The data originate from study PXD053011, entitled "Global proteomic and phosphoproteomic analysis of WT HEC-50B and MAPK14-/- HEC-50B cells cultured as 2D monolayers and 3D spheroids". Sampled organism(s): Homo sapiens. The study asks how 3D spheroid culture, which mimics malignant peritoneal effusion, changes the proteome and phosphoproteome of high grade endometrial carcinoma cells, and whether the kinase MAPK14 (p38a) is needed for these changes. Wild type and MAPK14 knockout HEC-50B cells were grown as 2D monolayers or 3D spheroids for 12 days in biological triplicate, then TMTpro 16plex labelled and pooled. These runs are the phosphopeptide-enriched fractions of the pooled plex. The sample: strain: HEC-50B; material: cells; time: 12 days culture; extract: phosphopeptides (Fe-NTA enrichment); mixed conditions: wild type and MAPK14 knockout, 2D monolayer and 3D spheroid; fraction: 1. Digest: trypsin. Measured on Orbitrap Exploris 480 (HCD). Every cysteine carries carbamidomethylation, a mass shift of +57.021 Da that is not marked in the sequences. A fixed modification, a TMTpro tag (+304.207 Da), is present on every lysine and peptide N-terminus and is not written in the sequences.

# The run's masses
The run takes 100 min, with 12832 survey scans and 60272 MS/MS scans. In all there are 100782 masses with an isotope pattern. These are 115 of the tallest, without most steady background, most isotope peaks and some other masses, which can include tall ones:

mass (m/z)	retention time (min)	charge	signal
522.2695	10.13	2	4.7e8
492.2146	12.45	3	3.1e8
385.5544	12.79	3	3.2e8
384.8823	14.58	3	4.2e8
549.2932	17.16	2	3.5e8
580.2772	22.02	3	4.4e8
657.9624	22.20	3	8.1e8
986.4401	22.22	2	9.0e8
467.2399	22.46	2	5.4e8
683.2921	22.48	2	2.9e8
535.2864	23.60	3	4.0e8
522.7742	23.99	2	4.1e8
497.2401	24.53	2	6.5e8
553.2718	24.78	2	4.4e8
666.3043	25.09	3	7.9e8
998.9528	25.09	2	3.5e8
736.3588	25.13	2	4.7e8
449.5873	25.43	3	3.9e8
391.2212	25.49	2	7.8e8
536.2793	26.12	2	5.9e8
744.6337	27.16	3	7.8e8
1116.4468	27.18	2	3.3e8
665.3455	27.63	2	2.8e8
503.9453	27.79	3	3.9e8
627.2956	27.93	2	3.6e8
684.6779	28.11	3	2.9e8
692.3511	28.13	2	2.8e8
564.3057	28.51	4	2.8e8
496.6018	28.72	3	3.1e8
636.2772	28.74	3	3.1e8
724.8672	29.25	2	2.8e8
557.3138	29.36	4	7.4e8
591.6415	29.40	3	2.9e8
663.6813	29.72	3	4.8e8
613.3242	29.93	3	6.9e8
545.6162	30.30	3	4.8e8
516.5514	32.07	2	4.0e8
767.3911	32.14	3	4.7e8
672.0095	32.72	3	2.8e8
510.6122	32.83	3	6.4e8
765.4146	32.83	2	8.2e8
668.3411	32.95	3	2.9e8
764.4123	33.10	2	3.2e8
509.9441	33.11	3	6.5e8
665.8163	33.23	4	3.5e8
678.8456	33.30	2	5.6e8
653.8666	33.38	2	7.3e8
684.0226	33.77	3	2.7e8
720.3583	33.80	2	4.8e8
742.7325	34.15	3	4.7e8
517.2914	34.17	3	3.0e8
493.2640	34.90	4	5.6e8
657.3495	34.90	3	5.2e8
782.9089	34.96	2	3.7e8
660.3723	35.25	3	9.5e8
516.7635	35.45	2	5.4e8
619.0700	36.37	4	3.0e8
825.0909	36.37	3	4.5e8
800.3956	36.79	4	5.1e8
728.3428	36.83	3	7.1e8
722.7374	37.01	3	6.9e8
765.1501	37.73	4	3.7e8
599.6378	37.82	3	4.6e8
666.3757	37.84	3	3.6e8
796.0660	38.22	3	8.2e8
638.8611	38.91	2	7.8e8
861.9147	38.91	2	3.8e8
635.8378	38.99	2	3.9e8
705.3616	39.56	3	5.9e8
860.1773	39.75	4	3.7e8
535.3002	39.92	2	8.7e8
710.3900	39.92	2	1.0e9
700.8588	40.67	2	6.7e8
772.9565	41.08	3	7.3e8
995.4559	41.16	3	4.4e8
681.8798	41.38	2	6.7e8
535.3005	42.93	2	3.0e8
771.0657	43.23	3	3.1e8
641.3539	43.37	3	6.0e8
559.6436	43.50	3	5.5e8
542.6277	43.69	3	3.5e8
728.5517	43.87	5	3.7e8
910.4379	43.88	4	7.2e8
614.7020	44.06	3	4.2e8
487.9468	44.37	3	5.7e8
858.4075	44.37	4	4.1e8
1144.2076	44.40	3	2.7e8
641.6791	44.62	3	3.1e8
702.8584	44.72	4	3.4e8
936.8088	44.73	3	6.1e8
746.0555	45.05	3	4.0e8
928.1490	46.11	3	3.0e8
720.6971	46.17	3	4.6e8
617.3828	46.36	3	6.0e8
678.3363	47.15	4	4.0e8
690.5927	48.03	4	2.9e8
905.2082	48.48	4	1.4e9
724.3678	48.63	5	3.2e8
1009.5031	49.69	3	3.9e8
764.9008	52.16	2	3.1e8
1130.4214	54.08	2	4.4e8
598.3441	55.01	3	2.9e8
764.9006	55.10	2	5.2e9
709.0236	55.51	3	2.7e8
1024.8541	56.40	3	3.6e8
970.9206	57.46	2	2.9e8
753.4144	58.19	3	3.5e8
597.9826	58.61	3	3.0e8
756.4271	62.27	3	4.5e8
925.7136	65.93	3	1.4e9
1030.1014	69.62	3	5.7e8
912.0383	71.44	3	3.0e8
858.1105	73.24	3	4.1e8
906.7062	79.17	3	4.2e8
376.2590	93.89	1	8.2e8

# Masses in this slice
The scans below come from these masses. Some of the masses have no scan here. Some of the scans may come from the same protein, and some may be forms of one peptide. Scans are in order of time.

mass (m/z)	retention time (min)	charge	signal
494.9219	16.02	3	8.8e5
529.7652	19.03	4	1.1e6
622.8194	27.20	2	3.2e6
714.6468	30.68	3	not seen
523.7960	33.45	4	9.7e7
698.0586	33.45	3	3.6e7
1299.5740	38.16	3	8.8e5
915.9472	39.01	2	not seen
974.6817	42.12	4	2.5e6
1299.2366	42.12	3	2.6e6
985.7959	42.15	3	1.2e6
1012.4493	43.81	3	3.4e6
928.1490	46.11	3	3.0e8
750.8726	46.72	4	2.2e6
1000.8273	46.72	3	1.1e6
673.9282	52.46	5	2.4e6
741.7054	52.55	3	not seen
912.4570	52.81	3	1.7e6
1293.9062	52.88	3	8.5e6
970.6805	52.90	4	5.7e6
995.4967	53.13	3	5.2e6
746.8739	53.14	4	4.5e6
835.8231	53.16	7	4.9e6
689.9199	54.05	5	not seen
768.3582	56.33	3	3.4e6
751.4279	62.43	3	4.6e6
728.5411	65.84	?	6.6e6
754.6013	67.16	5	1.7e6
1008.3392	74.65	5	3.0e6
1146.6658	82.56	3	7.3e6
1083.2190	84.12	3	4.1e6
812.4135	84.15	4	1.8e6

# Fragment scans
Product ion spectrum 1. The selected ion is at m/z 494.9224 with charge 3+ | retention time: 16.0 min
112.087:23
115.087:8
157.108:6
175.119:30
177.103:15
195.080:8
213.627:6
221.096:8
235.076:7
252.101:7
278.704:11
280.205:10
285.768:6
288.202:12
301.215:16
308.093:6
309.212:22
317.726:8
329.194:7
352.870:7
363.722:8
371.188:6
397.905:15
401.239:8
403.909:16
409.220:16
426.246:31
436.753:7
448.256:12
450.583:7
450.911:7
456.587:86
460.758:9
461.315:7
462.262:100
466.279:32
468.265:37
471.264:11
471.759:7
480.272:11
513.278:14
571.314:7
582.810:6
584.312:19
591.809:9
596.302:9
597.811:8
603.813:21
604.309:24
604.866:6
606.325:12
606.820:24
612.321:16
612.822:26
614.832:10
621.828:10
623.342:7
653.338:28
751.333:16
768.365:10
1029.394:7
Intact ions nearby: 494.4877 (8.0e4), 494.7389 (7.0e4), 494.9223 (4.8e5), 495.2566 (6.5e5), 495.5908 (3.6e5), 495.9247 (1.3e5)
Fragment matches:
- 175.12: y1 +R
- 329.19: y3 +PG
- 426.25: y4 +P
- 213.63: y4++
- 513.28: y5 +S
- 584.31: y6 +A
- 461.32: b1 +R
- 309.21: b2++ +R
- 157.11: y1-H2O
- 409.22: y4-NH3
- 653.34: y7-H3PO4
- 768.37: y8-H3PO4
- 401.24: b4-H3PO4++
- 436.75: b5-H3PO4++
- 480.27: b6-H3PO4++
- 462.26: precursor-H3PO4+++
- 112.09: immonium R-NH3
Assignment: RRDS[+79.9663]ASPPGR
Estimated confidence: 0.99

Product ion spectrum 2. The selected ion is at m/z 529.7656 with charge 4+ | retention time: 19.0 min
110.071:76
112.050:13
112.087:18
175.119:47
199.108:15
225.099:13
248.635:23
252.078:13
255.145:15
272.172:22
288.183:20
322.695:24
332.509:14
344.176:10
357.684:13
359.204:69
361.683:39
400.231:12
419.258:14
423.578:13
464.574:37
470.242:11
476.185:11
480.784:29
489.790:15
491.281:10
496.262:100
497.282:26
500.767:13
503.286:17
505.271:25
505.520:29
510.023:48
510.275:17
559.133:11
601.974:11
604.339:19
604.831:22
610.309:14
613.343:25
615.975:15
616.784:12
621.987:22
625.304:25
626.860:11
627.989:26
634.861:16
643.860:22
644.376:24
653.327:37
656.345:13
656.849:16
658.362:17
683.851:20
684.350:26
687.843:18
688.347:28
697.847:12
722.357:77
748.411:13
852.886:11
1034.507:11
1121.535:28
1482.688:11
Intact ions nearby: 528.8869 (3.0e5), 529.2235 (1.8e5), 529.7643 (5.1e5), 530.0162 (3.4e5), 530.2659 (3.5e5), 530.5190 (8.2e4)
Fragment matches:
- 175.12: y1 +R
- 272.17: y2 +P
- 359.20: y3 +S
- 496.26: y4 +H
- 248.64: y4++
- 625.30: y5 +E
- 722.36: y6 +P
- 361.68: y6++
- 1121.54: y11
- 687.84: y13++ +PR
- 419.26: b2 +GG
- 288.18: b3++ +R
- 332.51: b6+++ +S[+79.9663]PR
- 697.85: b11++
- 255.15: y2-NH3
- 644.38: b4-H3PO4
- 322.70: b4-H3PO4++
- 613.34: b10-H3PO4++
- 653.33: b10-H2O++
- 505.27: precursor-H3PO4++++
- 225.10: int HS
- 110.07: immonium H
- 112.09: immonium R-NH3
- 505.52: precursor-H3PO4++++ 13C
- 688.35: y13++ 13C
Assignment: GGRS[+79.9663]PRPGSSAPEHSPR
Estimated confidence: 0.99

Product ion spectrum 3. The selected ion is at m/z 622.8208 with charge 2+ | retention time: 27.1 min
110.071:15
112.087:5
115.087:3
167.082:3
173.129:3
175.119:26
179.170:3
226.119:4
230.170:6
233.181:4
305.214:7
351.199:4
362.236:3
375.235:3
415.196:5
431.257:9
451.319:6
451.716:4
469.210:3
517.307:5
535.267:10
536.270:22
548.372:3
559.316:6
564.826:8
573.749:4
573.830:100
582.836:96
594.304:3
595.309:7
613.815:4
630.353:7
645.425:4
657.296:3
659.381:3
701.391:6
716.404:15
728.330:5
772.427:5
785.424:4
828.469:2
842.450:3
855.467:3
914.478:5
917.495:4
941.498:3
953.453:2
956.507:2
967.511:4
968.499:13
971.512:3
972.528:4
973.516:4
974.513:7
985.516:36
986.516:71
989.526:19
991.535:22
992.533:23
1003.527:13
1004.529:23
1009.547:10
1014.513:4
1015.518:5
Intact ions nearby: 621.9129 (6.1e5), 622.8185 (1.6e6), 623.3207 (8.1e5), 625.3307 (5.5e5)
Fragment matches:
- 175.12: y1 +R
- 375.24: y3 +TV
- 517.31: y5 +AA
- 659.38: y7 +AA
- 716.40: y8 +G
- 362.24: b1 +G
- 657.30: b4 +S[+79.9663]GA
- 728.33: b5 +A
- 785.42: y9-H3PO4
- 431.26: b2-H3PO4
- 559.32: b4-H3PO4
- 630.35: b5-H3PO4
- 701.39: b6-H3PO4
- 772.43: b7-H3PO4
- 573.83: precursor-H3PO4++
- 613.82: precursor-H2O++
- 112.09: immonium R-NH3
- 305.21: whole tag
Assignment: GS[+79.9663]GAAAATVR
Estimated confidence: 0.99

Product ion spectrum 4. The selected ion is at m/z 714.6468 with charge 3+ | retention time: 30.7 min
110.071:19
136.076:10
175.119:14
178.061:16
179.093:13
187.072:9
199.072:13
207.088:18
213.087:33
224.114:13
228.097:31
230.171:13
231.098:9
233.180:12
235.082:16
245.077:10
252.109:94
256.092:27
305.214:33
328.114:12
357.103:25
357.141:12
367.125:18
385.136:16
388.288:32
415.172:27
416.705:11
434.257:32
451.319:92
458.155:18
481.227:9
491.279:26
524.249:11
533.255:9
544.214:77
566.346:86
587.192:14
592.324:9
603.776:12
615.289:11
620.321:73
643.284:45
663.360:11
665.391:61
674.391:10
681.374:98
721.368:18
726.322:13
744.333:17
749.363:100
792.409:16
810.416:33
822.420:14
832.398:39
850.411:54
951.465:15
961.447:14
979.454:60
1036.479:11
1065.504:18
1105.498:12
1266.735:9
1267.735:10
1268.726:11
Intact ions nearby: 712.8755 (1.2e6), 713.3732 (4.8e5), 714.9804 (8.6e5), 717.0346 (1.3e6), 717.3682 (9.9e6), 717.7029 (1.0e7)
Fragment matches:
- 451.32: y1 +K
- 566.35: y2 +D
- 681.37: y3 +D
- 810.42: y4 +E
- 434.26: b1 +E
- 491.28: b2 +G
- 620.32: b3 +E
- 749.36: b4 +E
- 850.41: b5 +T
- 979.45: b6 +E
- 1036.48: b7 +G
- 663.36: y3-H2O
- 792.41: y4-H2O
- 1065.50: y7-H3PO4
- 533.26: y7-H3PO4++
- 832.40: b5-H2O
- 961.45: b6-H2O
- 1105.50: b8-H3PO4
- 592.32: a3
- 721.37: a4
- 822.42: a5
- 951.47: a6
- 187.07: int GE
- 213.09: int ET-H2O
- 231.10: int ET
- 245.08: int ED
- 305.21: whole tag
Assignment: EGEETEGS[+79.9663]EEDDK
Estimated confidence: 0.99

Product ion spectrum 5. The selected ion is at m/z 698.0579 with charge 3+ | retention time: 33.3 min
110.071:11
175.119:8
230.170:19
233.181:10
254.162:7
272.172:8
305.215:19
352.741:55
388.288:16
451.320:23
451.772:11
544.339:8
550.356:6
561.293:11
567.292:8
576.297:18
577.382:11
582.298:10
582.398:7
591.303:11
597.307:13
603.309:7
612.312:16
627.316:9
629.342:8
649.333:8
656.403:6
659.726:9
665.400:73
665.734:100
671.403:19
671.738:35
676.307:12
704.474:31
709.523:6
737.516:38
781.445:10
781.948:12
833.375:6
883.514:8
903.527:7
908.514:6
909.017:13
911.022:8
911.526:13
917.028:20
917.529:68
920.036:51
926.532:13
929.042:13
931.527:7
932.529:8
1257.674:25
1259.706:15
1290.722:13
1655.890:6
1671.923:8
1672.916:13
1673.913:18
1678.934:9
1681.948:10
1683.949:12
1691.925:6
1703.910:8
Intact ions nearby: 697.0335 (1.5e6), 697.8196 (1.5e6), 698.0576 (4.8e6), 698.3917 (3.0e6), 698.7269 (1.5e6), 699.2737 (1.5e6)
Fragment matches:
- 451.32: y1 +K
- 704.47: y3 +PR
- 352.74: y3++
- 737.52: b1 +K
- 451.77: y5-H3PO4++
- 1257.67: y8-H3PO4
- 629.34: y8-H3PO4++
- 1290.72: b6-H3PO4
- 709.52: a1
- 665.40: precursor-H3PO4+++
- 305.22: whole tag
- 665.73: precursor-H3PO4+++ 13C
Assignment: KPEEES[+79.9663]PRK
Estimated confidence: 0.95

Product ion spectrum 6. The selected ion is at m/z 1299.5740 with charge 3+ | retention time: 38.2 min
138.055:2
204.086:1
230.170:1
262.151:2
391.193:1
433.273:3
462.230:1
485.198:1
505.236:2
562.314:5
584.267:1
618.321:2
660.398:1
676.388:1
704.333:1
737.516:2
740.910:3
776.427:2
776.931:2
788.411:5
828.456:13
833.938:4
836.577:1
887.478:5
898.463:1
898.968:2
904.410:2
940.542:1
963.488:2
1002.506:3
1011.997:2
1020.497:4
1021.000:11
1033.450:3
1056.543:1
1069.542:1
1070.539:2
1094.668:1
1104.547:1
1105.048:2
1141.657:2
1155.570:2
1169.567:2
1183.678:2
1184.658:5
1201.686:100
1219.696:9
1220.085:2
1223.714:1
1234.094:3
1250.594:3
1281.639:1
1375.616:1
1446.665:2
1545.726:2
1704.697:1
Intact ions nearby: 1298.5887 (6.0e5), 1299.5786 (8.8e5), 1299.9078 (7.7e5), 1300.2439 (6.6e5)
Fragment matches:
- 262.15: y2 +SR
- 391.19: y3 +E
- 462.23: y4 +A
- 704.33: y6 +NQ
- 904.41: y8 +AE
- 1033.45: y9 +E
- 433.27: b1 +Q
- 562.31: b2 +E
- 788.41: b4 +PE
- 887.48: b5 +V
- 1002.51: b6 +N[+0.9840]
- 1375.62: b11
- 1446.67: b12 +A
- 1545.73: b13 +V
- 1704.70: y15-CH4SO
Assignment: QEPEVN[+0.9840]GGSGDAVPSGNEVSENM[+15.9949]EEEAENQAESR
Estimated confidence: 0.90

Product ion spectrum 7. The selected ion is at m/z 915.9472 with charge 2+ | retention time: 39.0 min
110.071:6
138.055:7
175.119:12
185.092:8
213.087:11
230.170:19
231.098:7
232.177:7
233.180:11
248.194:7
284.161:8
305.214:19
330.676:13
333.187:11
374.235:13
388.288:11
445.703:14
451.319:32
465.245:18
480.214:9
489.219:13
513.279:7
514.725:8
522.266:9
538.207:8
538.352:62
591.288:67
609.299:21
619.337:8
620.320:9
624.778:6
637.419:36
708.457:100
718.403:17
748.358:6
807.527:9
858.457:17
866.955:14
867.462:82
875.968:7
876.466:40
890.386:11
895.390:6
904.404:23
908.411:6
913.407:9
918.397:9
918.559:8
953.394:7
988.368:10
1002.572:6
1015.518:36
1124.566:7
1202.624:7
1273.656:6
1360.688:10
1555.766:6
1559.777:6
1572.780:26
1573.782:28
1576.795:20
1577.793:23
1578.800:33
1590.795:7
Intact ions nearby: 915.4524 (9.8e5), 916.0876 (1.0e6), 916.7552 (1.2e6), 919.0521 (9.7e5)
Fragment matches:
- 175.12: y1 +R
- 333.19: y3 +GT
- 748.36: y8
- 1015.52: y11 +PAV
- 619.34: b4-H3PO4
- 718.40: b5-H3PO4
- 866.96: precursor-H3PO4++
- 305.21: whole tag
Assignment: S[+79.9663]SASVPAVGASAEGTR
Estimated confidence: 0.70
Alternatives: SSAS[+79.9663]VPAVGASAEGTR, probability 0.10
Localization is not certain.

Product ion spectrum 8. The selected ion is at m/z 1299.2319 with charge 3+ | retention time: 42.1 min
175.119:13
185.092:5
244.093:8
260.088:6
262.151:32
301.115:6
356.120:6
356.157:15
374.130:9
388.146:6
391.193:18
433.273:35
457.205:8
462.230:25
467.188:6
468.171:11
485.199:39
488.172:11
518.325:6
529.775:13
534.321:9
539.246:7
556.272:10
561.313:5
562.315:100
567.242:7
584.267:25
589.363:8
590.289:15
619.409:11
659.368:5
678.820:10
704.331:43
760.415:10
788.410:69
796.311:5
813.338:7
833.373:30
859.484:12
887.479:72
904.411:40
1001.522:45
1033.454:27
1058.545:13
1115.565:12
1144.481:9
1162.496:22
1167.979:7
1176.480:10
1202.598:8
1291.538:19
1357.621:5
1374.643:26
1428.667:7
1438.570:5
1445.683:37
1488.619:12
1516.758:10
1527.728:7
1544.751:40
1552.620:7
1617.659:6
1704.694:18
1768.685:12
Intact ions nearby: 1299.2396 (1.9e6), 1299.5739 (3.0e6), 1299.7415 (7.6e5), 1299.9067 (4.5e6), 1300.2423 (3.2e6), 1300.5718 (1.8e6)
Against scan 6, this peptide measures about 1.03 Da lighter. Recurring here: that scan's b4, b5, y2, y3, y4, y6, y8 and y9.
Fragment matches:
- 175.12: y1 +R
- 262.15: y2 +S
- 391.19: y3 +E
- 462.23: y4 +A
- 590.29: y5 +Q
- 704.33: y6 +N
- 833.37: y7 +E
- 904.41: y8 +A
- 1033.45: y9 +E
- 1162.50: y10 +E
- 1291.54: y11 +E
- 1438.57: y12 +M[+15.9949]
- 1552.62: y13 +N
- 1768.69: y15 +SE
- 1176.48: y21++
- 433.27: b1 +Q
- 562.32: b2 +E
- 659.37: b3 +P
- 788.41: b4 +E
- 887.48: b5 +V
- 1001.52: b6 +N
- 1058.55: b7 +G
- 1115.57: b8 +G
- 1202.60: b9 +S
- 1374.64: b11 +GD
- 1445.68: b12 +A
- 1544.75: b13 +V
- 1144.48: y10-H2O
- 1488.62: y13-CH4SO
- 1617.66: y14-CH4SO
- 1704.69: y15-CH4SO
- 1357.62: b11-NH3
- 1428.67: b12-NH3
- 1527.73: b13-NH3
- 534.32: a2
- 760.42: a4
- 859.48: a5
- 1516.76: a13
- 185.09: int PS
- 244.09: int NE
- 260.09: int SGD
- 301.12: int GNE
- 356.16: int PSGN
- 388.15: int SGNE
- 485.20: int PSGNE
- 584.27: int PSGNEV
Assignment: QEPEVNGGSGDAVPSGNEVSENM[+15.9949]EEEAENQAESR
Estimated confidence: 0.99

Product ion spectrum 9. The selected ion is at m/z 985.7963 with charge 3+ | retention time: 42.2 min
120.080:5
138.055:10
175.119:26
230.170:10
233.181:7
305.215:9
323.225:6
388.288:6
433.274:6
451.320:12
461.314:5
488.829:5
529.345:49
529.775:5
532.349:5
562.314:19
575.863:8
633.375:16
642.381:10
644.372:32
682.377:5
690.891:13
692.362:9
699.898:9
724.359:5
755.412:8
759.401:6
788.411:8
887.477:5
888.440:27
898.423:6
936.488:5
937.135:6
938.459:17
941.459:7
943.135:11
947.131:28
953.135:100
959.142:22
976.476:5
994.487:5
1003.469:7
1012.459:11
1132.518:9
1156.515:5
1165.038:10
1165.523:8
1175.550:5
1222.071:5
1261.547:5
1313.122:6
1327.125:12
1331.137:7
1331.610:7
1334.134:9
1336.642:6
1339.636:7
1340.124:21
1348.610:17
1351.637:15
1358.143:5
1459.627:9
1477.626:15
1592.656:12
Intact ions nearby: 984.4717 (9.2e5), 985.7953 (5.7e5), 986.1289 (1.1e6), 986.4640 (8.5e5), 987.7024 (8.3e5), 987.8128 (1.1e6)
Fragment matches:
- 175.12: y1 +R
- 529.35: y4 +LLQ
- 644.37: y5 +D
- 759.40: y6 +D
- 888.44: y7 +E
- 1003.47: y8 +D
- 1132.52: y9 +E
- 1261.55: y10 +E
- 1477.63: y12 +ES
- 1592.66: y13 +D
- 461.31: b1 +R
- 1156.52: b14++
- 1459.63: y12-H2O
- 488.83: b3-H3PO4++
- 532.35: b4-H3PO4++
- 575.86: b5-H3PO4++
- 633.38: b6-H3PO4++
- 690.89: b7-H3PO4++
- 755.41: b8-H3PO4++
- 1165.04: b15-H3PO4++
- 953.14: precursor-H3PO4+++
- 305.22: whole tag
Assignment: RKT[+79.9663]SSDDESEEDEDDLLQR
Estimated confidence: 0.80
Alternatives: RKTS[+79.9663]SDDESEEDEDDLLQR, probability 0.15
Localization is not certain.

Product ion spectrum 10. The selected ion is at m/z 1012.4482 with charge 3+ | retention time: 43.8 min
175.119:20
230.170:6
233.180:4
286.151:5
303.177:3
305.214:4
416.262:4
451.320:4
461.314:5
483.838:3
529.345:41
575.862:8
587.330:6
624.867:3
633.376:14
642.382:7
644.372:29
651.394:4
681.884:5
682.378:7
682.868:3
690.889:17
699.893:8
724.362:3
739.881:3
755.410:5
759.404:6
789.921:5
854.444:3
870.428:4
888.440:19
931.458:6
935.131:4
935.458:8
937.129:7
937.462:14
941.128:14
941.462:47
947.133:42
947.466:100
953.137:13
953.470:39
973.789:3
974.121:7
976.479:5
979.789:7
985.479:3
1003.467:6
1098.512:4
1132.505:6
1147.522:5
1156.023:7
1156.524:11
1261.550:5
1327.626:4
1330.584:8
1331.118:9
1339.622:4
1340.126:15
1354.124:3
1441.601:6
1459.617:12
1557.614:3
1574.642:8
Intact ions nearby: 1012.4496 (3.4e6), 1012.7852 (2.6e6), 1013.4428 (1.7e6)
Fragment matches:
- 175.12: y1 +R
- 303.18: y2 +Q
- 416.26: y3 +L
- 529.35: y4 +L
- 644.37: y5 +D
- 759.40: y6 +D
- 888.44: y7 +E
- 1003.47: y8 +D
- 1132.51: y9 +E
- 1261.55: y10 +E
- 1557.61: y12 +ES[+79.9663]
- 461.31: b1 +R
- 739.88: b7++
- 286.15: y2-NH3
- 870.43: y7-H2O
- 1330.58: y11-H3PO4
- 1459.62: y12-H3PO4
- 1574.64: y13-H3PO4
- 575.86: b5-H3PO4++
- 633.38: b6-H3PO4++
- 690.89: b7-H3PO4++
- 755.41: b8-H3PO4++
- 979.79: precursor-H3PO4+++
- 305.21: whole tag
Assignment: RKTSS[+79.9663]DDES[+79.9663]EEDEDDLLQR
Estimated confidence: 0.55
Alternatives: RKTS[+79.9663]SDDES[+79.9663]EEDEDDLLQR, probability 0.25; RKT[+79.9663]SSDDES[+79.9663]EEDEDDLLQR, probability 0.15
Localization is not certain.

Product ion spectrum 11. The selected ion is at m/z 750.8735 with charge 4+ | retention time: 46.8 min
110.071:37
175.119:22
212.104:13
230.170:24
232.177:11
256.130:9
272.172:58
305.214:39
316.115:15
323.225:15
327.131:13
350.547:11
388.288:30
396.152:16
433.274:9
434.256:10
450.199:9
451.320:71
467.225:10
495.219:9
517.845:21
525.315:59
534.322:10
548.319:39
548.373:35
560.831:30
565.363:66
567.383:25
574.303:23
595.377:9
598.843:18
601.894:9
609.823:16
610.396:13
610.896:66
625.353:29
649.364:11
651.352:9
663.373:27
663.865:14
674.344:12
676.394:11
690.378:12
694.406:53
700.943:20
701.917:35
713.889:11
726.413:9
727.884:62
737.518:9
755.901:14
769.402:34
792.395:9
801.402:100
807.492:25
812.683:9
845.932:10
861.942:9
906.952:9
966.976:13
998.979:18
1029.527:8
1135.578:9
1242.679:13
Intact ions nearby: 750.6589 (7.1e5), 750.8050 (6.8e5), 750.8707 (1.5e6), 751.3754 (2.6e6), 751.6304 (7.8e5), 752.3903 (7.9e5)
Fragment matches:
- 451.32: y1 +K
- 565.36: y2 +N
- 694.41: y3 +E
- 807.49: y4 +L
- 434.26: b1 +E
- 548.32: b4++ +NDK
- 598.84: b5++ +T
- 727.88: b7++ +EE
- 801.40: b8++ +M[+15.9949]
- 906.95: b10++ +PN
- 676.39: y3-H2O
- 651.35: y9-H3PO4++
- 792.40: b8-H2O++
- 998.98: b12-H3PO4++
- 327.13: int PND
- 305.21: whole tag
Assignment: ENDKTEEM[+15.9949]PNDS[+79.9663]VLENK
Estimated confidence: 0.99

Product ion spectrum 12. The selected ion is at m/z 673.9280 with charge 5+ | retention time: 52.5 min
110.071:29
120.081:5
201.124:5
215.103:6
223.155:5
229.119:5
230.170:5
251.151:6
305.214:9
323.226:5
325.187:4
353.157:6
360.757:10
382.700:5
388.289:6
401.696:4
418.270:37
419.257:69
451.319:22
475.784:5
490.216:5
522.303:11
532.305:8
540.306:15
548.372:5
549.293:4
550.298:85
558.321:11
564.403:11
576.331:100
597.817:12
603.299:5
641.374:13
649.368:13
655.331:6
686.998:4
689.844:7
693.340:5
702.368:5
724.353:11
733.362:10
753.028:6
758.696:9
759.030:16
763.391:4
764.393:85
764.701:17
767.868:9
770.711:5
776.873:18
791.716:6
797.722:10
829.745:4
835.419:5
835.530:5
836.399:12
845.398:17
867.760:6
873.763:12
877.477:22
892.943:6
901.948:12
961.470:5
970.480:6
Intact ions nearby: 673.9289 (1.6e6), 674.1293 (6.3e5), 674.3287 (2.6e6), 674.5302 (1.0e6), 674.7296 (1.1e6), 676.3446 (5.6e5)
Fragment matches:
- 451.32: y1 +K
- 564.40: y2 +L
- 360.76: y3++ +R
- 835.53: y4 +D
- 418.27: y4++
- 475.78: y5++ +D
- 540.31: y6++ +E
- 597.82: y7++ +D
- 655.33: y8++ +D
- 419.26: b1 +N
- 550.30: b2 +M
- 649.37: b3 +V
- 764.39: b4 +D
- 877.48: b5 +L
- 689.84: y9-H3PO4++
- 733.36: y10-H3PO4++
- 776.87: y11-H3PO4++
- 845.40: y12-H3PO4++
- 901.95: y13-H3PO4++
- 970.48: y14-H3PO4++
- 522.30: a2
- 201.12: int DL-CO
- 215.10: int VD
- 223.16: int HL-CO
- 229.12: int DL
- 251.15: int HL
- 353.16: int NTH
- 490.22: int NTHH
- 110.07: immonium H
- 305.21: whole tag
Assignment: NMVDLVNTHHLHSSS[+79.9663]DDEDDRLK
Estimated confidence: 0.70
Alternatives: NMVDLVNTHHLHSS[+79.9663]SDDEDDRLK, probability 0.25; NMVDLVNTHHLHS[+79.9663]SSDDEDDRLK, probability 0.05
Localization is not certain.

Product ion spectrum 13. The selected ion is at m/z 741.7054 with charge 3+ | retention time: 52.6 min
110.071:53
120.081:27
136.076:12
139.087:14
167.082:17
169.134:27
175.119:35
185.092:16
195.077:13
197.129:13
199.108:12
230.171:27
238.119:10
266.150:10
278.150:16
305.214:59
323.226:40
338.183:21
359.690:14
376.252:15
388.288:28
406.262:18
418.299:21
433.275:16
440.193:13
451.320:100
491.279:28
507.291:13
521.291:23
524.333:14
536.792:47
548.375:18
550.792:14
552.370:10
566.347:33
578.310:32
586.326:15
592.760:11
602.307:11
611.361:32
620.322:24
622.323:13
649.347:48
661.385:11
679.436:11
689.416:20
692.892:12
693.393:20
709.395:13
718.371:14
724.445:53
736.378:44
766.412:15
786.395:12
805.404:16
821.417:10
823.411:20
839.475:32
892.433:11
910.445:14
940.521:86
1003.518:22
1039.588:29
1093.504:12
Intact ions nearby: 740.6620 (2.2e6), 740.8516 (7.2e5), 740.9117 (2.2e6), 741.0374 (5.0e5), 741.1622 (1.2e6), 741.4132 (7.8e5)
Fragment matches:
- 175.12: y1 +R
- 524.33: y4 +HLV
- 611.36: y5 +S
- 724.45: y6 +I
- 839.48: y7 +D
- 940.52: y8 +T
- 1039.59: y9 +V
- 406.26: b1 +T
- 521.29: b2 +D
- 578.31: b3 +G
- 649.35: b4 +A
- 736.38: b5 +S
- 823.41: b6 +S
- 910.45: b7 +S
- 718.37: b5-H2O
- 805.40: b6-H2O
- 892.43: b7-H2O
- 338.18: int ISH
- 110.07: immonium H
- 305.21: whole tag
Assignment: TDGASSSNCVTDISHLVR
Estimated confidence: 0.99

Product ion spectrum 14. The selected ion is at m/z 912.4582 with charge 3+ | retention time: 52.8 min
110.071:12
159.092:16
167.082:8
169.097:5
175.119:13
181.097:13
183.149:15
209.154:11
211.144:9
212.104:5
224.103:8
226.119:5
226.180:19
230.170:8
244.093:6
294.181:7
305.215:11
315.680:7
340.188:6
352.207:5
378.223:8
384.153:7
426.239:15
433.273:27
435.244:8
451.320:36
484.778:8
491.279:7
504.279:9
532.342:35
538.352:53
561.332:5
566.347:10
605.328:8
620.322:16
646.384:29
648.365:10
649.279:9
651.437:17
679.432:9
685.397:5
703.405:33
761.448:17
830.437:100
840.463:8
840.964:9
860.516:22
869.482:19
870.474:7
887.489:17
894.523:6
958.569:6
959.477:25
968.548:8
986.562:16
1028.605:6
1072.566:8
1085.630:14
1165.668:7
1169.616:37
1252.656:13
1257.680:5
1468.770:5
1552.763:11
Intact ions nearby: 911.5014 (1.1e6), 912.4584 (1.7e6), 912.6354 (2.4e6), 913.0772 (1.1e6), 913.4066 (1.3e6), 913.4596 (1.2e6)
Fragment matches:
- 175.12: y1 +R
- 504.28: y4 +SIE
- 605.33: y5 +T
- 830.44: y7 +PQ
- 959.48: y8 +E
- 1072.57: y9 +I
- 1169.62: y10 +P
- 433.27: b2 +GA
- 532.34: b3 +V
- 646.38: b4 +N
- 703.41: b5 +G
- 887.49: b7 +PS
- 986.56: b8 +V
- 1085.63: b9 +V
- 1257.68: b11 +GD
- 1252.66: y11-H3PO4
- 1552.76: y14-H3PO4
- 685.40: b5-H2O
- 869.48: b7-H2O
- 870.47: b7-NH3
- 968.55: b8-H2O
- 1468.77: b13-H3PO4
- 958.57: a8
- 183.15: int PI-CO
- 211.14: int PI
- 226.12: int PQ
- 244.09: int DQ
- 340.19: int PIE
- 305.22: whole tag
Assignment: GAVNGPSVVGDQT[+79.9663]PIEPQTSIER
Estimated confidence: 0.99

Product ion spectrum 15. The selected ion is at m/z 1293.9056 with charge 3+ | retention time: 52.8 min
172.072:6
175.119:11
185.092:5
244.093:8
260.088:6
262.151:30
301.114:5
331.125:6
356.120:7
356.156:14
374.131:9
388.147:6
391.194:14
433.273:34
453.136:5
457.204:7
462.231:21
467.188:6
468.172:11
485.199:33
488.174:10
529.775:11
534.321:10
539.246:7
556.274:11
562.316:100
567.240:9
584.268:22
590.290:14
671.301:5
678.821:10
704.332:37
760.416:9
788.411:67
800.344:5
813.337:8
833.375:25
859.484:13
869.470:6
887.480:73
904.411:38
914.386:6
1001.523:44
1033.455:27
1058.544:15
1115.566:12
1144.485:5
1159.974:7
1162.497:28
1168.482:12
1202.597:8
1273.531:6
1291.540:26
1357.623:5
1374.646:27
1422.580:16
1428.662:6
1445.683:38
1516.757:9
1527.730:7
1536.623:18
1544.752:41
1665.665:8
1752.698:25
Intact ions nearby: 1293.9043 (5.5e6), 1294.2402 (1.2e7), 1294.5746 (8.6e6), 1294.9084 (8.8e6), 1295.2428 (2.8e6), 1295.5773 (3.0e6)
Relative to scan 8, the neutral mass is about 15.98 Da lighter. Recurring here: scan 8's y4, y5, y6, y7, y8, y9, y10 and y11. Moved by the same mass, divided by the ion's charge: that scan's y12 to 1422.58, y13 to 1536.62, y15 to 1752.70, y21++ to 1168.48.
Fragment matches:
- 175.12: y1 +R
- 262.15: y2 +S
- 391.19: y3 +E
- 462.23: y4 +A
- 590.29: y5 +Q
- 704.33: y6 +N
- 833.38: y7 +E
- 904.41: y8 +A
- 1033.46: y9 +E
- 1162.50: y10 +E
- 1291.54: y11 +E
- 1422.58: y12 +M
- 1536.62: y13 +N
- 1665.67: y14 +E
- 1752.70: y15 +S
- 1168.48: y21++
- 433.27: b1 +Q
- 562.32: b2 +E
- 788.41: b4 +PE
- 887.48: b5 +V
- 1001.52: b6 +N
- 1058.54: b7 +G
- 1115.57: b8 +G
- 1202.60: b9 +S
- 1374.65: b11 +GD
- 1445.68: b12 +A
- 1544.75: b13 +V
- 1144.49: y10-H2O
- 1273.53: y11-H2O
- 1159.97: y21-NH3++
- 869.47: b5-H2O
- 1357.62: b11-NH3
- 1428.66: b12-NH3
- 1527.73: b13-NH3
- 534.32: a2
- 760.42: a4
- 859.48: a5
- 1516.76: a13
- 172.07: int NG
- 185.09: int PS
- 244.09: int NE
- 260.09: int SGD
- 301.11: int GNE
- 331.13: int SEN
- 356.16: int PSGN
- 388.15: int SGNE
- 485.20: int PSGNE
- 584.27: int PSGNEV
Assignment: QEPEVNGGSGDAVPSGNEVSENMEEEAENQAESR
Estimated confidence: 0.99

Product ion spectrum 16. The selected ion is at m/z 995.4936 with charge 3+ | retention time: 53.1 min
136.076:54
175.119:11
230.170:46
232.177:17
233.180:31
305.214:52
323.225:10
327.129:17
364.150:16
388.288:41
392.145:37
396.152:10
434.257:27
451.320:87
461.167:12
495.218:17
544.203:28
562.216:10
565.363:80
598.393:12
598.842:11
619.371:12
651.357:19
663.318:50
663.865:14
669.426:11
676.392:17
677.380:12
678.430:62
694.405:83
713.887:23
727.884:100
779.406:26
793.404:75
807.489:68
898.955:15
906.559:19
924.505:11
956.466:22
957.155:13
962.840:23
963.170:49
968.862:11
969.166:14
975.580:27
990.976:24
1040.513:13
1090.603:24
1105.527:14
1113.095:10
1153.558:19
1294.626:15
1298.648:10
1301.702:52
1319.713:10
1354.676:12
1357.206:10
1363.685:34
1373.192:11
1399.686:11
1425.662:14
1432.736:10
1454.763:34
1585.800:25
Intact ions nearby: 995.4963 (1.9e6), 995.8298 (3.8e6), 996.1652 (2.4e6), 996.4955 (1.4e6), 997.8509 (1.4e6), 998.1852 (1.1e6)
Against scan 11, this peptide measures about 16.01 Da lighter. The peaks in common include scan 11's b1, b5++, b7++, y1, y2, y3 and y4. Shifted by that mass, divided by the ion's charge: scan 11's b8++ to 793.40, b10++ to 898.96.
Fragment matches:
- 451.32: y1 +K
- 565.36: y2 +N
- 694.41: y3 +E
- 807.49: y4 +L
- 906.56: y5 +V
- 1399.69: y9
- 434.26: b1 +E
- 598.84: b5++
- 1454.76: b7 +EE
- 727.88: b7++
- 1585.80: b8 +M
- 793.40: b8++
- 898.96: b10++ +PN
- 956.47: b11++ +D
- 676.39: y3-H2O
- 677.38: y3-NH3
- 975.58: y6-H3PO4
- 1090.60: y7-H3PO4
- 1301.70: y9-H3PO4
- 651.36: y9-H3PO4++
- 1432.74: y10-H3PO4
- 990.98: b12-H3PO4++
- 1040.51: b13-H3PO4++
- 962.84: precursor-H3PO4+++
- 327.13: int PND
- 305.21: whole tag
- 963.17: precursor-H3PO4+++ 13C
Assignment: ENDKTEEMPNDS[+79.9663]VLENK
Estimated confidence: 0.99

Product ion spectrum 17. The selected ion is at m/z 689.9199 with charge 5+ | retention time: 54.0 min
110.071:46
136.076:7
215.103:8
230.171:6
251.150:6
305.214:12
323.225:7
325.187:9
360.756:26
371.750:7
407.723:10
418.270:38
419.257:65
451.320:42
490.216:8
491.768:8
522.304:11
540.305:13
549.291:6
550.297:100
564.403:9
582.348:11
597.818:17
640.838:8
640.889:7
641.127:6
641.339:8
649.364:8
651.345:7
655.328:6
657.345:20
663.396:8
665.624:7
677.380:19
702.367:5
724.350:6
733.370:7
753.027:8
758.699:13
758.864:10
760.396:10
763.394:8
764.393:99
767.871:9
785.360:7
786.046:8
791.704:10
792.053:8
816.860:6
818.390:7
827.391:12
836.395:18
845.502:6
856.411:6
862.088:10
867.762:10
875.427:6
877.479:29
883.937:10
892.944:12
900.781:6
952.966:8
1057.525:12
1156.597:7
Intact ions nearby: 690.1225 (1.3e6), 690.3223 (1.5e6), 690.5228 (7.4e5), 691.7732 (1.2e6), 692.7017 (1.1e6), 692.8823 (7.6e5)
Fragment matches:
- 451.32: y1 +K
- 564.40: y2 +L
- 360.76: y3++ +R
- 418.27: y4++ +D
- 540.31: y6++ +ED
- 597.82: y7++ +D
- 655.33: y8++ +D
- 419.26: b1 +N
- 550.30: b2 +M
- 649.36: b3 +V
- 764.39: b4 +D
- 877.48: b5 +L
- 816.86: y11-H3PO4++
- 522.30: a2
- 215.10: int VD
- 251.15: int HL
- 490.22: int NTHH
- 110.07: immonium H
- 305.21: whole tag
Assignment: NMVDLVNTHHLHSS[+79.9663]S[+79.9663]DDEDDRLK
Estimated confidence: 0.35
Alternatives: NMVDLVNTHHLHS[+79.9663]S[+79.9663]SDDEDDRLK, probability 0.30; NMVDLVNTHHLHS[+79.9663]SS[+79.9663]DDEDDRLK, probability 0.25
Localization is not certain.

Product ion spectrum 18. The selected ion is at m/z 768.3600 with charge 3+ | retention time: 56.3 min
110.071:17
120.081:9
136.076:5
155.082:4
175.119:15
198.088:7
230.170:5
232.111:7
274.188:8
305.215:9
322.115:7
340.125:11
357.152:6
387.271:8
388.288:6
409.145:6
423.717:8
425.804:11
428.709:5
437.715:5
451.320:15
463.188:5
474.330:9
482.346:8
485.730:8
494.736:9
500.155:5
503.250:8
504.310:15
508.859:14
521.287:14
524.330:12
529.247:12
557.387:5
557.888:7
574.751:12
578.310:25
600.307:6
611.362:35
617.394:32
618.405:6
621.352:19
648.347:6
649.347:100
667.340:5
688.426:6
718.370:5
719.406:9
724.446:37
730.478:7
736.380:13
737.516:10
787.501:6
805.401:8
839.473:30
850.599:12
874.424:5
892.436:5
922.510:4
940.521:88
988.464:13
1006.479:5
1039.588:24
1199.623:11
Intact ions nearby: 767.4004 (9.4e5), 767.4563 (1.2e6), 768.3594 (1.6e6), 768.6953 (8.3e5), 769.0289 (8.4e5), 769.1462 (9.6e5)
Compared with scan 13, this peptide measures about 79.96 Da heavier. The peaks in common include that scan's b5, y1, y4, y5, y6, y7, y8 and y9.
Fragment matches:
- 175.12: y1 +R
- 274.19: y2 +V
- 387.27: y3 +L
- 524.33: y4 +H
- 611.36: y5 +S
- 724.45: y6 +I
- 839.47: y7 +D
- 940.52: y8 +T
- 1039.59: y9 +V
- 1199.62: y10 +C
- 600.31: y10++
- 521.29: b2 +TD
- 578.31: b3 +G
- 649.35: b4 +A
- 736.38: b5 +S
- 922.51: y8-H2O
- 718.37: b5-H2O
- 805.40: b6-H3PO4
- 892.44: b7-H3PO4
- 1006.48: b8-H3PO4
- 621.35: a4
- 110.07: immonium H
- 305.22: whole tag
Assignment: TDGASS[+79.9663]SNCVTDISHLVR
Estimated confidence: 0.55
Alternatives: TDGASSS[+79.9663]NCVTDISHLVR, probability 0.45
Localization is not certain.

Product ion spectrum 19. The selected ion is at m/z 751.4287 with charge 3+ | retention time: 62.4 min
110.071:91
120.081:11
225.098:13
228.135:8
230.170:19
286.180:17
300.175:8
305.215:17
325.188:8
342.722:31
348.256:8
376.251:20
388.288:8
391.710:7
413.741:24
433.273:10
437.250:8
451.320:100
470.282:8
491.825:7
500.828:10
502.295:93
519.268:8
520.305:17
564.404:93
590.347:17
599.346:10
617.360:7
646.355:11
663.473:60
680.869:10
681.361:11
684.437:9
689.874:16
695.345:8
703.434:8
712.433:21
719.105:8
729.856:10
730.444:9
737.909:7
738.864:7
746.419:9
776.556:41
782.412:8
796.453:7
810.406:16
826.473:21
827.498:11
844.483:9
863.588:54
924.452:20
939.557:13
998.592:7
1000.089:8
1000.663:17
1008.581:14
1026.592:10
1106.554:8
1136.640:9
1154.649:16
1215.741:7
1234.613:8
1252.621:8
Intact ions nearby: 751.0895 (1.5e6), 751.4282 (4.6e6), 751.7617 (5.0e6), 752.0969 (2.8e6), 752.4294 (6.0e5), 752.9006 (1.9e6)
Fragment matches:
- 451.32: y1 +K
- 564.40: y2 +I
- 663.47: y3 +V
- 776.56: y4 +L
- 863.59: y5 +S
- 500.83: y6++ +H
- 1215.74: y8 +SQ
- 376.25: b1 +A
- 433.27: b2 +G
- 810.41: b5 +S[+79.9663]PI
- 924.45: b6 +N
- 1252.62: b9 +LSQ
- 695.35: b10++ +H
- 738.86: b11++ +S
- 491.83: y6-H2O++
- 502.30: b3-H3PO4
- 599.35: b4-H3PO4
- 712.43: b5-H3PO4
- 826.47: b6-H3PO4
- 939.56: b7-H3PO4
- 1026.59: b8-H3PO4
- 1106.55: b8-H2O
- 1154.65: b9-H3PO4
- 1234.61: b9-H2O
- 646.36: b10-H3PO4++
- 689.87: b11-H3PO4++
- 729.86: b11-H2O++
- 746.42: b12-H3PO4++
- 348.26: a1
- 782.41: a5
- 225.10: int HS
- 228.14: int IN
- 325.19: int PIN
- 437.25: int HSLV
- 110.07: immonium H
- 305.22: whole tag
Assignment: AGS[+79.9663]PINLSQHSLVIK
Estimated confidence: 0.99

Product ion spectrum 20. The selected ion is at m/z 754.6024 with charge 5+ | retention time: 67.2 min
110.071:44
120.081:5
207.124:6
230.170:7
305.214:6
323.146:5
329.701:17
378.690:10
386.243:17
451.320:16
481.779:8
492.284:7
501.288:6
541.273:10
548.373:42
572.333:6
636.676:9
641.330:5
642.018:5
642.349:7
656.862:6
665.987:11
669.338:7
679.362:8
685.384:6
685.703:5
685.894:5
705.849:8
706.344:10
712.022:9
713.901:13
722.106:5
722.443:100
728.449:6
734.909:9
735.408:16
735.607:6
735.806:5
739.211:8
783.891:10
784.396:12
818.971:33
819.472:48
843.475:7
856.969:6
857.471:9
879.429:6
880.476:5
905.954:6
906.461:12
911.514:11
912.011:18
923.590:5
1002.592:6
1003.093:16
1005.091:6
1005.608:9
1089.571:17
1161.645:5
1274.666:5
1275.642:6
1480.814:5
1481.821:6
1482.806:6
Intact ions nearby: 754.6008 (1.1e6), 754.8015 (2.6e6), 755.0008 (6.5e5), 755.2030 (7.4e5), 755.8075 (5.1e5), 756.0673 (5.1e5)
Fragment matches:
- 451.32: y1 +K
- 548.37: y2 +P
- 685.38: y10++
- 713.90: y11++ +G
- 818.97: y13++ +PL
- 911.51: y15++ +GQ
- 378.69: b3++ +NRT[+79.9663]
- 541.27: b6++ +LPD
- 641.33: b8++ +LS
- 705.85: b9++ +E
- 783.89: b11++ +VG
- 905.95: b13++ +PF
- 329.70: b3-H3PO4++
- 386.24: b4-H3PO4++
- 492.28: b6-H3PO4++
- 656.86: b9-H3PO4++
- 734.91: b11-H3PO4++
- 856.97: b13-H3PO4++
- 323.15: int HGQ
- 110.07: immonium H
- 120.08: immonium F
- 305.21: whole tag
- 735.41: b11-H3PO4++ 13C
- 784.40: b11++ 13C
- 819.47: y13++ 13C
- 857.47: b13-H3PO4++ 13C
- 906.46: b13++ 13C
- 912.01: y15++ 13C
Assignment: NRT[+79.9663]LPDLSEVGPFHGQPLGPGLRPGEDPK
Estimated confidence: 0.90

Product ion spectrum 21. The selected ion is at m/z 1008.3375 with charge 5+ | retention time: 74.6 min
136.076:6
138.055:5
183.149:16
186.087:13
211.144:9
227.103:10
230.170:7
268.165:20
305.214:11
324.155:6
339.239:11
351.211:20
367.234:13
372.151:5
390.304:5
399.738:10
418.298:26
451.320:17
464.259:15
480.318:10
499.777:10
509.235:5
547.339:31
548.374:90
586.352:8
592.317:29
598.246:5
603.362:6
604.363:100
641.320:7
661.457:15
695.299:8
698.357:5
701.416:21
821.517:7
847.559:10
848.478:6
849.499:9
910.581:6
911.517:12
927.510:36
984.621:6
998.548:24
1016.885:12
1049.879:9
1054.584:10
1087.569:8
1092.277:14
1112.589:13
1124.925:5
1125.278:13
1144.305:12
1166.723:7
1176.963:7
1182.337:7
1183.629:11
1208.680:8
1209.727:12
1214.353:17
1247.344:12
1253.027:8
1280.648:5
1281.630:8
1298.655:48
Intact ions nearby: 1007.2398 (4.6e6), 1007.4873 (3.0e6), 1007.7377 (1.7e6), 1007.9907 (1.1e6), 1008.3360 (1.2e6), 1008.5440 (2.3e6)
Fragment matches:
- 451.32: y1 +K
- 548.37: y2 +P
- 661.46: y3 +I
- 847.56: y5 +SV
- 984.62: y6 +H
- 1209.73: y8 +PQ
- 821.52: y9++ +K
- 1124.93: y21+++
- 1176.96: y23+++ +GV
- 418.30: b1 +L
- 547.34: b2 +E
- 604.36: b3 +G
- 701.42: b4 +P
- 927.51: b6 +PE
- 998.55: b7 +A
- 1112.59: b8 +N
- 1183.63: b9 +A
- 1298.66: b10 +D
- 586.35: b3-H2O
- 1280.65: b10-H2O
- 1281.63: b10-NH3
- 390.30: a1
- 183.15: int PL-CO
- 186.09: int AN
- 211.14: int PL
- 227.10: int PE
- 268.17: int PLG
- 324.16: int PPE
- 367.23: int PLGV
- 372.15: int ANAD
- 480.32: int PLGVL
- 509.24: int PPEAN
- 598.25: int PEANAD
- 305.21: whole tag
Assignment: LEGPPEANADPLGVLINS[+79.9663]DSESDKEEKPQHSVIPK isolated at M+1
Estimated confidence: 0.35
Alternatives: LEGPPEANADPLGVLINSDS[+79.9663]ESDKEEKPQHSVIPK isolated at M+1, probability 0.30; LEGPPEANADPLGVLINSDSES[+79.9663]DKEEKPQHSVIPK isolated at M+1, probability 0.25; LEGPPEANADPLGVLIN[+0.9840]S[+79.9663]DSESDKEEKPQHSVIPK, probability 0.10

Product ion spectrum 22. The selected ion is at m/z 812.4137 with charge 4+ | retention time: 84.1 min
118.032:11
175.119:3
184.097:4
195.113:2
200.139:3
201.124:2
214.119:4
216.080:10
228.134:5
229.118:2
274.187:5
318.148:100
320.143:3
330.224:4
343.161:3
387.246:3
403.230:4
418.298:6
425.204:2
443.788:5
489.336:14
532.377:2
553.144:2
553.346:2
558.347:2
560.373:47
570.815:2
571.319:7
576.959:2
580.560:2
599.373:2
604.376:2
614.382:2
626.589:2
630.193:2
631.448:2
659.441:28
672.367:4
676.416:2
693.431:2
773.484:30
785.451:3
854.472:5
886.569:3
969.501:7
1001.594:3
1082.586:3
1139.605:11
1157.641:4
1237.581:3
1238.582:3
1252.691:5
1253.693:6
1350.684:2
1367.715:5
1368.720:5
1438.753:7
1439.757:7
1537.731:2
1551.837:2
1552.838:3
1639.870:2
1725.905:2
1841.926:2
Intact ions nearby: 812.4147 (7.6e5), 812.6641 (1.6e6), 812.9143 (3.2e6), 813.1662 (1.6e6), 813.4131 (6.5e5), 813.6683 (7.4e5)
Fragment matches:
- 1237.58: y19++
- 418.30: b1 +L
- 659.44: b3 +LQ
- 773.48: b4 +N
- 886.57: b5 +L
- 631.45: a3
Assignment: LLQNLAQ[+0.9840]CGM[+15.9949]QSSMSVEEQRPSK
Estimated confidence: 0.15
Alternatives: LLQNLAQCGM[+15.9949]Q[+0.9840]SSMSVEEQRPSK, probability 0.15; LLQNLAQCGM[+15.9949]QSSMSVEEQ[+0.9840]RPSK, probability 0.15

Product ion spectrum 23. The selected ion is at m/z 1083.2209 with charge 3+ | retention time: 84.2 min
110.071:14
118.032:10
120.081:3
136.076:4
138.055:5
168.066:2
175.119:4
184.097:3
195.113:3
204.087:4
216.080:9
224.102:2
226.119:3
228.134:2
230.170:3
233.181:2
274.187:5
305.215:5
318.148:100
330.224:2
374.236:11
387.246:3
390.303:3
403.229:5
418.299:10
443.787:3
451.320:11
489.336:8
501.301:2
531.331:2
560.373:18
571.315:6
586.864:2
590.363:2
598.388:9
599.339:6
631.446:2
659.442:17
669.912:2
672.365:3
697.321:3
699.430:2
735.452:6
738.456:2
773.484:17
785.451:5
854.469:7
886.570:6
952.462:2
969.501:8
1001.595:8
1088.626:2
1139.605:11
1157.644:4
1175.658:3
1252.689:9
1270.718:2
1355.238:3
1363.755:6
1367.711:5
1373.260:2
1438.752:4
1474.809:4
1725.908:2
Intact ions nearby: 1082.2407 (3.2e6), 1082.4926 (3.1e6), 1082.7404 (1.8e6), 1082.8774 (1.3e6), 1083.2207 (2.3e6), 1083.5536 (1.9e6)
Fragment matches:
- 451.32: y1 +K
- 1363.76: y9
- 418.30: b1 +L
- 659.44: b3 +LQ
- 773.48: b4 +N
- 886.57: b5 +L
- 390.30: a1
- 631.45: a3
- 305.22: whole tag
Assignment: LLQNLAQCGMQSSM[+15.9949]SVEEQRPSK isolated at M+2
Estimated confidence: 0.25
Alternatives: LLQNLAQCGM[+15.9949]QSSMSVEEQRPSK isolated at M+2, probability 0.20; LLQNLAQCGM[+15.9949]Q[+0.9840]SSMSVEEQRPSK isolated at M+1, probability 0.20; LLQNLAQ[+0.9840]CGM[+15.9949]QSSMSVEEQRPSK isolated at M+1, probability 0.15

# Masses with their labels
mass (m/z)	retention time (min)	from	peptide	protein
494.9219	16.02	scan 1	RRDS[+79.9663]ASPPGR	COG5
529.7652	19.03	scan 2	GGRS[+79.9663]PRPGSSAPEHSPR	ULK1
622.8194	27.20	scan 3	GS[+79.9663]GAAAATVR	COG5
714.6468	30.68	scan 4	EGEETEGS[+79.9663]EEDDK	NASP
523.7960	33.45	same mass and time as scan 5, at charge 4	KPEEES[+79.9663]PRK	NASP
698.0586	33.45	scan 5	KPEEES[+79.9663]PRK	NASP
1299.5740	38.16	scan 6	QEPEVN[+0.9840]GGSGDAVPSGNEVSENM[+15.9949]EEEAENQAESR	NASP
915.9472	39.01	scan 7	S[+79.9663]SASVPAVGASAEGTR (site uncertain)	PANK2
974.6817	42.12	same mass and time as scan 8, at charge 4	QEPEVNGGSGDAVPSGNEVSENM[+15.9949]EEEAENQAESR	NASP
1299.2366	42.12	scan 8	QEPEVNGGSGDAVPSGNEVSENM[+15.9949]EEEAENQAESR	NASP
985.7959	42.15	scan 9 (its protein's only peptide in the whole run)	RKT[+79.9663]SSDDESEEDEDDLLQR (site uncertain)	UTP18 (rests on one peptide)
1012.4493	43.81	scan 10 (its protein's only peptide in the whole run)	RKTSS[+79.9663]DDES[+79.9663]EEDEDDLLQR (site uncertain)	UTP18 (rests on one peptide)
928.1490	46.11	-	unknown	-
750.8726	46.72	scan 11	ENDKTEEM[+15.9949]PNDS[+79.9663]VLENK	NASP
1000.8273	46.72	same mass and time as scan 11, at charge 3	ENDKTEEM[+15.9949]PNDS[+79.9663]VLENK	NASP
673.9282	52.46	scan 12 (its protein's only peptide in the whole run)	NMVDLVNTHHLHSSS[+79.9663]DDEDDRLK (site uncertain)	PPP6R1 (rests on one peptide)
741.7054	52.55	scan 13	TDGASSSNCVTDISHLVR	NASP
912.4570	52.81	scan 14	GAVNGPSVVGDQT[+79.9663]PIEPQTSIER	NASP
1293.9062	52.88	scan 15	QEPEVNGGSGDAVPSGNEVSENMEEEAENQAESR	NASP
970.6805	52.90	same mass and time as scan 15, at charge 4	QEPEVNGGSGDAVPSGNEVSENMEEEAENQAESR	NASP
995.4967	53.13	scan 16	ENDKTEEMPNDS[+79.9663]VLENK	NASP
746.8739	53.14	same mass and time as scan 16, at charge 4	ENDKTEEMPNDS[+79.9663]VLENK	NASP
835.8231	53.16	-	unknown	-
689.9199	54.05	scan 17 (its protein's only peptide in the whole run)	NMVDLVNTHHLHSS[+79.9663]S[+79.9663]DDEDDRLK (site uncertain)	PPP6R1 (rests on one peptide)
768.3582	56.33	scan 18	TDGASS[+79.9663]SNCVTDISHLVR (site uncertain)	NASP
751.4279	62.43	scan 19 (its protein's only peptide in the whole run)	AGS[+79.9663]PINLSQHSLVIK	NRIP1 (rests on one peptide)
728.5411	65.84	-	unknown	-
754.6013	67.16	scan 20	NRT[+79.9663]LPDLSEVGPFHGQPLGPGLRPGEDPK	ULK1
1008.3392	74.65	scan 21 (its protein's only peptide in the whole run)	LEGPPEANADPLGVLINS[+79.9663]DSESDKEEKPQHSVIPK isolated at M+1 (modification uncertain)	NUFIP1 (rests on one peptide)
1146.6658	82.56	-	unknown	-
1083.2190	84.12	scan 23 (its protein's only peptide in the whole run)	LLQNLAQCGMQSSM[+15.9949]SVEEQRPSK isolated at M+2 (modification uncertain)	NRIP1 (rests on one peptide)
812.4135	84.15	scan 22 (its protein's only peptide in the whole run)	LLQNLAQ[+0.9840]CGM[+15.9949]QSSMSVEEQRPSK (only a guess)	NRIP1, if the peptide is right (rests on one peptide)

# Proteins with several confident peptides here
- Scans 1 and 3: 2 peptides of Conserved oligomeric Golgi complex subunit 5 (COG5, Q9UP83). These scans cover residues 8-17 and 48-57 of its 860 residues.
- Scans 2 and 20: 2 peptides of Serine/threonine-protein kinase ULK1 (ULK1, O75385). These scans cover residues 530-546 and 658-686 of its 1050 residues.
- Scans 4, 5, 6, 8, 11, 13, 14, 15, 16 and 18: 6 peptides of Nuclear autoantigenic sperm protein (NASP, P49321). These scans cover residues 378-400, 473-502, 700-717, 721-729 and 737-770 of its 788 residues.
- Scans 19 and 23: 2 peptides of Nuclear receptor-interacting protein 1 (NRIP1, P48552). These scans cover residues 562-576 and 630-652 of its 1158 residues. Scan 22 may belong here too.